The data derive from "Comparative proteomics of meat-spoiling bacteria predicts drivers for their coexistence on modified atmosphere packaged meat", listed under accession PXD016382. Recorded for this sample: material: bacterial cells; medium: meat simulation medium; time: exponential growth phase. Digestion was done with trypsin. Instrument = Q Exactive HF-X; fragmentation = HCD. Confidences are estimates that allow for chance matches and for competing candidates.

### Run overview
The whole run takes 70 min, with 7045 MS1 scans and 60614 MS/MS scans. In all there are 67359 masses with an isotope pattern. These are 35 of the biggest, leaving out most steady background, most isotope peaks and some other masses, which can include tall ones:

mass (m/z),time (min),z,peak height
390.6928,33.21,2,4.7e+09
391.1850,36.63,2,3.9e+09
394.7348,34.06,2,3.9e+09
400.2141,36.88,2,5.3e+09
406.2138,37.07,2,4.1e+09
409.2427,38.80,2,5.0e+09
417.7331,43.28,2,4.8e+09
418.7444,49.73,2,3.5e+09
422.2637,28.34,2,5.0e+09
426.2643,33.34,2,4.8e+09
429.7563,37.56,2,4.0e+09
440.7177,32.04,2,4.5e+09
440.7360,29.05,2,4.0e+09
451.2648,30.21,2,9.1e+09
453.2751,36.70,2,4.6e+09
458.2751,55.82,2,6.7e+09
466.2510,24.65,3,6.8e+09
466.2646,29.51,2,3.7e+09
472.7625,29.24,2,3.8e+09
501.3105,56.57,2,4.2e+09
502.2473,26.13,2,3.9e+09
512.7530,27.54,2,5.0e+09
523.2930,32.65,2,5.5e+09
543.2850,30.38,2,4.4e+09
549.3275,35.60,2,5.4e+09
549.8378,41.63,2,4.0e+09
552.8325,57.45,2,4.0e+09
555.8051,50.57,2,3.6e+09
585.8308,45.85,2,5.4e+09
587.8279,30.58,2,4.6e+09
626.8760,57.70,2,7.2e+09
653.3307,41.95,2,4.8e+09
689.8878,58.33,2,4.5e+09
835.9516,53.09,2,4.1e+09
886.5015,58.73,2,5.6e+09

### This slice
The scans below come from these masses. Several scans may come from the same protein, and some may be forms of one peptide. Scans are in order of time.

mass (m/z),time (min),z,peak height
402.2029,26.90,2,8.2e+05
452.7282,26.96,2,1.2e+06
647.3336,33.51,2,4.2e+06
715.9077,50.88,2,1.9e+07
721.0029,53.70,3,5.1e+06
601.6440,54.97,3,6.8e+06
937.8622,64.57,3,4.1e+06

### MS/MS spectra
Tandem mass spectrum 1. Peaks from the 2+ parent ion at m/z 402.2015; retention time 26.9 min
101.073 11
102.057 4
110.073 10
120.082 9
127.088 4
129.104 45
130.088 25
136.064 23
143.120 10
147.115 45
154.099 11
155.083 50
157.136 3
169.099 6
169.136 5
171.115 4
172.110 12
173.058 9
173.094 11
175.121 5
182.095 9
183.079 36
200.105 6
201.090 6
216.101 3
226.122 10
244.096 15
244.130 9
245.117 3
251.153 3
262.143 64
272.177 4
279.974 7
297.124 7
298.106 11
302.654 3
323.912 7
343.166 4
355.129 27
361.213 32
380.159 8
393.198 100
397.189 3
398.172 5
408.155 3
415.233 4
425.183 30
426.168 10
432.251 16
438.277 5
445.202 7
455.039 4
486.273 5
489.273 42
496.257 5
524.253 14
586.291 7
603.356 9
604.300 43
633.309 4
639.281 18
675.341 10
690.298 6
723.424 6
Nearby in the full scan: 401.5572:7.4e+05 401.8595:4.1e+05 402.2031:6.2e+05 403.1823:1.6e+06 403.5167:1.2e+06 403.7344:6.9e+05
Possible sequences:
1) QADGAVDK: 0.99
Source protein: Large ribosomal subunit protein bL31B (rpmE2, A0A9Q3XT55)
What each peak is:
101.073 11 a1
102.057 4 ?
110.073 10 ?
120.082 9 ?
127.088 4 ?
129.104 45 y1-18
130.088 25 y1-17
136.064 23 ?
143.120 10 int(AV-28)
147.115 45 y1
154.099 11 ?
155.083 50 ?
157.136 3 ?
169.099 6 ?
169.136 5 ?
171.115 4 int(AV)
172.110 12 a2
173.058 9 int(DG)
173.094 11 ?
175.121 5 ?
182.095 9 b2-18
183.079 36 b2-17
200.105 6 b2
201.090 6 ?
216.101 3 ?
226.122 10 ?
244.096 15 int(ADG)
244.130 9 y2-18
245.117 3 y2-17
251.153 3 ?
262.143 64 y2
272.177 4 ?
279.974 7 ?
297.124 7 b3-18
298.106 11 b3-17
302.654 3 y6^2
323.912 7 ?
343.166 4 int(DGAV)
355.129 27 b4-17
361.213 32 y3
380.159 8 ?
393.198 100 precursor-18^2
397.189 3 ?
398.172 5 ?
408.155 3 ?
415.233 4 ?
425.183 30 b5-18
426.168 10 b5-17
432.251 16 y4
438.277 5 ?
445.202 7 ?
455.039 4 ?
486.273 5 ?
489.273 42 y5
496.257 5 ?
524.253 14 b6-18
586.291 7 y6-18
603.356 9 ?
604.300 43 y6
633.309 4 ?
639.281 18 b7-18
675.341 10 y7
690.298 6 ?
723.424 6 ?

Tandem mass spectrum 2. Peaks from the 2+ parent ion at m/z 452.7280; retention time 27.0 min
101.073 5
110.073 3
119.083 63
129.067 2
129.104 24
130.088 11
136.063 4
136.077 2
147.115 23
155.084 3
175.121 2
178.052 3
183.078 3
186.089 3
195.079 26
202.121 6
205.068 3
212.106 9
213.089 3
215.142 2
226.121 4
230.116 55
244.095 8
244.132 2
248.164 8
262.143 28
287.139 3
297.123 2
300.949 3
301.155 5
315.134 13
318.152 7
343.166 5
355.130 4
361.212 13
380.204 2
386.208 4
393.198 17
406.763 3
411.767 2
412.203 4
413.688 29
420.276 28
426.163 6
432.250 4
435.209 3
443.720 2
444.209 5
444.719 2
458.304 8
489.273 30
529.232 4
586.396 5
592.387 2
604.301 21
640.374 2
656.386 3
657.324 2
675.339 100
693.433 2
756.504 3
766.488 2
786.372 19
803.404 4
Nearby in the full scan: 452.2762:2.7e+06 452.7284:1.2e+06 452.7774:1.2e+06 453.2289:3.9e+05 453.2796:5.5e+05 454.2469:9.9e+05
Relative to scan 1, this peptide measures about 101.05 Da heavier. Shared peaks include scan 1's y1, y2, y3, y4, y5, y6 and y7. Shifted by that mass: that scan's b2 to 301.155 (b3 here).
Possible sequences:
1) TQADGAVDK: 0.99
Source protein: Large ribosomal subunit protein bL31B (rpmE2, A0A9Q3XT55)
What each peak is:
101.073 5 Imm-Q
110.073 3 ?
119.083 63 ?
129.067 2 int(GA)
129.104 24 y1-18
130.088 11 y1-17
136.063 4 ?
136.077 2 ?
147.115 23 y1
155.084 3 ?
175.121 2 ?
178.052 3 ?
183.078 3 ?
186.089 3 ?
195.079 26 ?
202.121 6 a2
205.068 3 ?
212.106 9 b2-18
213.089 3 b2-17
215.142 2 ?
226.121 4 ?
230.116 55 b2
244.095 8 int(ADG)
244.132 2 y2-18
248.164 8 ?
262.143 28 y2
287.139 3 ?
297.123 2 ?
300.949 3 ?
301.155 5 b3
315.134 13 int(QAD)
318.152 7 ?
343.166 5 int(DGAV)
355.130 4 ?
361.212 13 y3
380.204 2 ?
386.208 4 ?
393.198 17 y8-18^2
406.763 3 ?
411.767 2 ?
412.203 4 ?
413.688 29 ?
420.276 28 ?
426.163 6 ?
432.250 4 y4
435.209 3 ?
443.720 2 precursor-18^2
444.209 5 ?
444.719 2 ?
458.304 8 ?
489.273 30 y5
529.232 4 ?
586.396 5 ?
592.387 2 ?
604.301 21 y6
640.374 2 ?
656.386 3 ?
657.324 2 y7-18
675.339 100 y7
693.433 2 ?
756.504 3 ?
766.488 2 ?
786.372 19 y8-17
803.404 4 y8

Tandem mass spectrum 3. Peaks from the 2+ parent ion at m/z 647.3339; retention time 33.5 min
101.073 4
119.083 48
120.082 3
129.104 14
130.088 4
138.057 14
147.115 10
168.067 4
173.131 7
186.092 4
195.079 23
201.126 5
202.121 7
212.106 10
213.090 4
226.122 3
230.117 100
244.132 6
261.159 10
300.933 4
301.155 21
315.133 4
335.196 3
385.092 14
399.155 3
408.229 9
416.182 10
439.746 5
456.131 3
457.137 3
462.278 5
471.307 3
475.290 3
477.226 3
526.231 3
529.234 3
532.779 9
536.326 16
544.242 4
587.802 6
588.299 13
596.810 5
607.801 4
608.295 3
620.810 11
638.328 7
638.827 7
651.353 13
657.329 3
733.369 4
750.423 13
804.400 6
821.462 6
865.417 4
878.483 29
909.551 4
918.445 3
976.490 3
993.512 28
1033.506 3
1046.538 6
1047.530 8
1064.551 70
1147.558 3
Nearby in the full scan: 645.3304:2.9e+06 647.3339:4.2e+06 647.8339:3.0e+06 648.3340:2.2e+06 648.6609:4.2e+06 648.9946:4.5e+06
Against scan 2, the neutral mass is about 389.21 Da heavier. Recurring here: scan 2's b2, b3 and y1. Moved by the same mass: that scan's y2 to 651.353 (y5 here), y3 to 750.423 (y6 here), y4 to 821.462 (y7 here), y5 to 878.483 (y8 here), y6 to 993.512 (y9 here).
Possible sequences:
1) TQADGAVDKFNK: 0.99
Source protein: Large ribosomal subunit protein bL31B (rpmE2, A0A9Q3XT55)
What each peak is:
101.073 4 Imm-Q
119.083 48 ?
120.082 3 Imm-F
129.104 14 y1-18
130.088 4 y1-17
138.057 14 ?
147.115 10 y1
168.067 4 ?
173.131 7 ?
186.092 4 ?
195.079 23 ?
201.126 5 ?
202.121 7 a2
212.106 10 b2-18
213.090 4 b2-17
226.122 3 ?
230.117 100 b2
244.132 6 y2-17
261.159 10 y2
300.933 4 ?
301.155 21 b3
315.133 4 int(QAD)
335.196 3 ?
385.092 14 ?
399.155 3 b4-17
408.229 9 y3
416.182 10 b4
439.746 5 y8^2
456.131 3 ?
457.137 3 ?
462.278 5 ?
471.307 3 ?
475.290 3 ?
477.226 3 ?
526.231 3 b6-18
529.234 3 ?
532.779 9 y10^2
536.326 16 y4
544.242 4 b6
587.802 6 y11-18^2
588.299 13 y11-17^2
596.810 5 y11^2
607.801 4 ?
608.295 3 ?
620.810 11 ?
638.328 7 precursor-18^2
638.827 7 precursor-18^2+i
651.353 13 y5
657.329 3 ?
733.369 4 ?
750.423 13 y6
804.400 6 ?
821.462 6 y7
865.417 4 ?
878.483 29 y8
909.551 4 ?
918.445 3 ?
976.490 3 y9-17
993.512 28 y9
1033.506 3 b10
1046.538 6 y10-18
1047.530 8 y10-17
1064.551 70 y10
1147.558 3 b11

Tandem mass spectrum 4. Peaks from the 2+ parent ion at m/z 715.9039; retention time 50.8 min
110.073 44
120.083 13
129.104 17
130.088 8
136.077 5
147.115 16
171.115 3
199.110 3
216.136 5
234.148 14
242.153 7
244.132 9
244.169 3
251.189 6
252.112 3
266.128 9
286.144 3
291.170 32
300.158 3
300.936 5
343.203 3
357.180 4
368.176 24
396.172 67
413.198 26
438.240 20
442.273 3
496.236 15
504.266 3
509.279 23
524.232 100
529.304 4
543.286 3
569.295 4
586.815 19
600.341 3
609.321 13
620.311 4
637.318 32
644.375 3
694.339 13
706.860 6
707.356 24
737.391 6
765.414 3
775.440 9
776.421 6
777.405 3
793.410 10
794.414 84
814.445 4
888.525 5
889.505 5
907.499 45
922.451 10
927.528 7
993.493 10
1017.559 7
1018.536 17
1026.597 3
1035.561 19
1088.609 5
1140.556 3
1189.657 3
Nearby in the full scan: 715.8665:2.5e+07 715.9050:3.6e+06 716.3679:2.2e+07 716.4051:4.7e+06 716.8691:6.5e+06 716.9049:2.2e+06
Possible sequences:
1) GAIYVIDVASPTPK: 0.90
Source protein: Nucleoside-diphosphate-sugar epimerase (C122C_1118, A0ABM9UZK0)
What each peak is:
110.073 44 ?
120.083 13 ?
129.104 17 y1-18
130.088 8 y1-17
136.077 5 Imm-Y
147.115 16 y1
171.115 3 ?
199.110 3 ?
216.136 5 ?
234.148 14 ?
242.153 7 b3
244.132 9 ?
244.169 3 y2
251.189 6 ?
252.112 3 ?
266.128 9 ?
286.144 3 ?
291.170 32 ?
300.158 3 ?
300.936 5 ?
343.203 3 ?
357.180 4 ?
368.176 24 ?
396.172 67 ?
413.198 26 ?
438.240 20 ?
442.273 3 y4
496.236 15 ?
504.266 3 ?
509.279 23 ?
524.232 100 ?
529.304 4 y5
543.286 3 ?
569.295 4 ?
586.815 19 y11-17^2
600.341 3 y6
609.321 13 ?
620.311 4 ?
637.318 32 ?
644.375 3 ?
694.339 13 ?
706.860 6 ?
707.356 24 ?
737.391 6 ?
765.414 3 ?
775.440 9 ?
776.421 6 ?
777.405 3 ?
793.410 10 ?
794.414 84 ?
814.445 4 y8
888.525 5 ?
889.505 5 ?
907.499 45 ?
922.451 10 ?
927.528 7 y9
993.493 10 ?
1017.559 7 ?
1018.536 17 ?
1026.597 3 y10
1035.561 19 ?
1088.609 5 ?
1140.556 3 ?
1189.657 3 y11

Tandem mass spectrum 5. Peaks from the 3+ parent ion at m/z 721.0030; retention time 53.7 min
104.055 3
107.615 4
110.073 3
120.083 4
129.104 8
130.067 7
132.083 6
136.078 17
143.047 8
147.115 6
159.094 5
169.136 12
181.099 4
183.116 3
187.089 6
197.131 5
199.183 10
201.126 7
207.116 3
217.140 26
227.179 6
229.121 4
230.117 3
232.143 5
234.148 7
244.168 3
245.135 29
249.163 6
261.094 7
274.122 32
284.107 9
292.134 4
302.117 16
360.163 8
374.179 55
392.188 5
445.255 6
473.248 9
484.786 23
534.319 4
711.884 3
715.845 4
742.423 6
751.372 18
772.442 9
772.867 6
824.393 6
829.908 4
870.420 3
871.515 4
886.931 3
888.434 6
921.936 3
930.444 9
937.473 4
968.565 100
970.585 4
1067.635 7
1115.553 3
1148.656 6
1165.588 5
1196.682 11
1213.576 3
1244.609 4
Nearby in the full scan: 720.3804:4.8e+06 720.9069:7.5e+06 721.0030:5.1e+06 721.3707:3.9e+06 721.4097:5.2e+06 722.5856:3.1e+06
Possible sequences:
1) DWSDLNWENIHPYQESK: 0.99
Source protein: Nucleoside-diphosphate-sugar epimerase (C122C_1118, A0ABM9UZK0)
What each peak is:
104.055 3 ?
107.615 4 ?
110.073 3 Imm-H
120.083 4 ?
129.104 8 y1-18
130.067 7 ?
132.083 6 ?
136.078 17 Imm-Y
143.047 8 ?
147.115 6 y1
159.094 5 Imm-W
169.136 12 ?
181.099 4 ?
183.116 3 ?
187.089 6 ?
197.131 5 ?
199.183 10 ?
201.126 7 ?
207.116 3 ?
217.140 26 ?
227.179 6 ?
229.121 4 ?
230.117 3 ?
232.143 5 ?
234.148 7 y2
244.168 3 ?
245.135 29 ?
249.163 6 ?
261.094 7 ?
274.122 32 a2
284.107 9 b2-18
292.134 4 ?
302.117 16 b2
360.163 8 ?
374.179 55 ?
392.188 5 ?
445.255 6 ?
473.248 9 ?
484.786 23 ?
534.319 4 ?
711.884 3 ?
715.845 4 y11^2
742.423 6 ?
751.372 18 y6
772.442 9 ?
772.867 6 y12^2
824.393 6 ?
829.908 4 ?
870.420 3 y7-18
871.515 4 ?
886.931 3 y14^2
888.434 6 y7
921.936 3 y15-17^2
930.444 9 y15^2
937.473 4 ?
968.565 100 ?
970.585 4 ?
1067.635 7 ?
1115.553 3 y9
1148.656 6 ?
1165.588 5 ?
1196.682 11 ?
1213.576 3 ?
1244.609 4 y10
Likely also present: IMEVPVGEQLIGR [z=2] - y2 232.143, b2 245.135, b3 374.179, b4 473.248, y7 772.442, y8 871.515, y9 968.565, y10 1067.635, y11 1196.682

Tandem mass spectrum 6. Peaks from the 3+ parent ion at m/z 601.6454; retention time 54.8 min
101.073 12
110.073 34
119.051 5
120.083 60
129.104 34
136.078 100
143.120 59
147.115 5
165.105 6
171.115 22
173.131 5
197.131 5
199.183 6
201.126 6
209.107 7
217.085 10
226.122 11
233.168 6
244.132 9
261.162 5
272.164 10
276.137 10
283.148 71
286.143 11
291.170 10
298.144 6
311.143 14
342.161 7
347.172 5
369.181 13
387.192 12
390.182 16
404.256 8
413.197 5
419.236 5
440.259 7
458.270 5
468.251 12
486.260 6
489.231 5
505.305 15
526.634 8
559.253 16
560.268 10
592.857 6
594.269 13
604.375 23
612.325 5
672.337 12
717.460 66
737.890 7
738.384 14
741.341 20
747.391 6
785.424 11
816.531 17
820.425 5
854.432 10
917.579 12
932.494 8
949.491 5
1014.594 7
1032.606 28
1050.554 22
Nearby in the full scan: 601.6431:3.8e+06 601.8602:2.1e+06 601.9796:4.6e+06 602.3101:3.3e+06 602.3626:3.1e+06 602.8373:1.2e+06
Possible sequences: unidentified

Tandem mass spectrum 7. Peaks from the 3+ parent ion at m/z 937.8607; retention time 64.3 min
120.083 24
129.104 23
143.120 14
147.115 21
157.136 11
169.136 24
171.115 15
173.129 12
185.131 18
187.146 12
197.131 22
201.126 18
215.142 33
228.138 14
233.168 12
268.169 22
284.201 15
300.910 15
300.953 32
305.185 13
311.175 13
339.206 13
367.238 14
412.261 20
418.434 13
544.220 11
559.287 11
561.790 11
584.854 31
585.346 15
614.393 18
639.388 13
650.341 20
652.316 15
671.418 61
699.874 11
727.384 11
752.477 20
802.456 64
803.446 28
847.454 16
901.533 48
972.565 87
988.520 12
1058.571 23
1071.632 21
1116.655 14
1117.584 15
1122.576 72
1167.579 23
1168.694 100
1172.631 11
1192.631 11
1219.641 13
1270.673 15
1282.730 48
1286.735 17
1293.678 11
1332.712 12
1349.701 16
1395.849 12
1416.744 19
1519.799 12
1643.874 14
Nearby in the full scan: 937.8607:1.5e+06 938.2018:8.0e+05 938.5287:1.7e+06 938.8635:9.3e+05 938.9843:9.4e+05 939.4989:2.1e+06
Possible sequences:
1) FIKDEGQGLELSVINPVAVMGPVLSAK: 0.99
Source protein: Nucleoside-diphosphate-sugar epimerase (C122C_1118, A0ABM9UZK0)
What each peak is:
120.083 24 Imm-F
129.104 23 y1-18
143.120 14 int(GL-28)
147.115 21 y1
157.136 11 ?
169.136 24 int(PV-28)
171.115 15 int(GL)
173.129 12 ?
185.131 18 ?
187.146 12 ?
197.131 22 int(PV)
201.126 18 y2-17
215.142 33 ?
228.138 14 int(IN)
233.168 12 a2
268.169 22 int(PVA)
284.201 15 ?
300.910 15 ?
300.953 32 ?
305.185 13 y3
311.175 13 int(NPV)
339.206 13 ?
367.238 14 int(PVAV)
412.261 20 ?
418.434 13 ?
544.220 11 ?
559.287 11 b10^2
561.790 11 ?
584.854 31 y12^2
585.346 15 ?
614.393 18 y6
639.388 13 ?
650.341 20 b12-18^2
652.316 15 ?
671.418 61 y7
699.874 11 b13-18^2
727.384 11 ?
752.477 20 ?
802.456 64 y8
803.446 28 ?
847.454 16 ?
901.533 48 y9
972.565 87 y10
988.520 12 b9
1058.571 23 ?
1071.632 21 y11
1116.655 14 ?
1117.584 15 b10
1122.576 72 ?
1167.579 23 ?
1168.694 100 y12
1172.631 11 ?
1192.631 11 ?
1219.641 13 ?
1270.673 15 ?
1282.730 48 y13
1286.735 17 ?
1293.678 11 ?
1332.712 12 ?
1349.701 16 ?
1395.849 12 ?
1416.744 19 b13
1519.799 12 ?
1643.874 14 b15
Likely also present: AIVAGLNLPM[Oxidation]LIEAYGGR [z=2] - b2 185.131, b3 284.201, b5 412.261, b7 639.388, y6 652.316, b8 752.477, y10 1122.576, y12 1349.701, y14 1519.799

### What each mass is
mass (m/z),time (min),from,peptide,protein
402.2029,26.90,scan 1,QADGAVDK,rpmE2
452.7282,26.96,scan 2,TQADGAVDK,rpmE2
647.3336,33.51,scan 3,TQADGAVDKFNK,rpmE2
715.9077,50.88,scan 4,GAIYVIDVASPTPK,Nucleoside-diphosphate-sugar epimerase (A0ABM9UZK0)
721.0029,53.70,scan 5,DWSDLNWENIHPYQESK,Nucleoside-diphosphate-sugar epimerase (A0ABM9UZK0)
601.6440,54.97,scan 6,unassigned,-
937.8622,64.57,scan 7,FIKDEGQGLELSVINPVAVMGPVLSAK,Nucleoside-diphosphate-sugar epimerase (A0ABM9UZK0)

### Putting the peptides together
- Scans 1, 2 and 3: 3 peptides of Large ribosomal subunit protein bL31B (rpmE2, A0A9Q3XT55). These scans cover residues 64-75 of its 88 residues.
- Scans 4, 5 and 7: 3 peptides of Nucleoside-diphosphate-sugar epimerase (C122C_1118, A0ABM9UZK0). These scans cover residues 77-90, 146-162 and 172-198 of its 272 residues.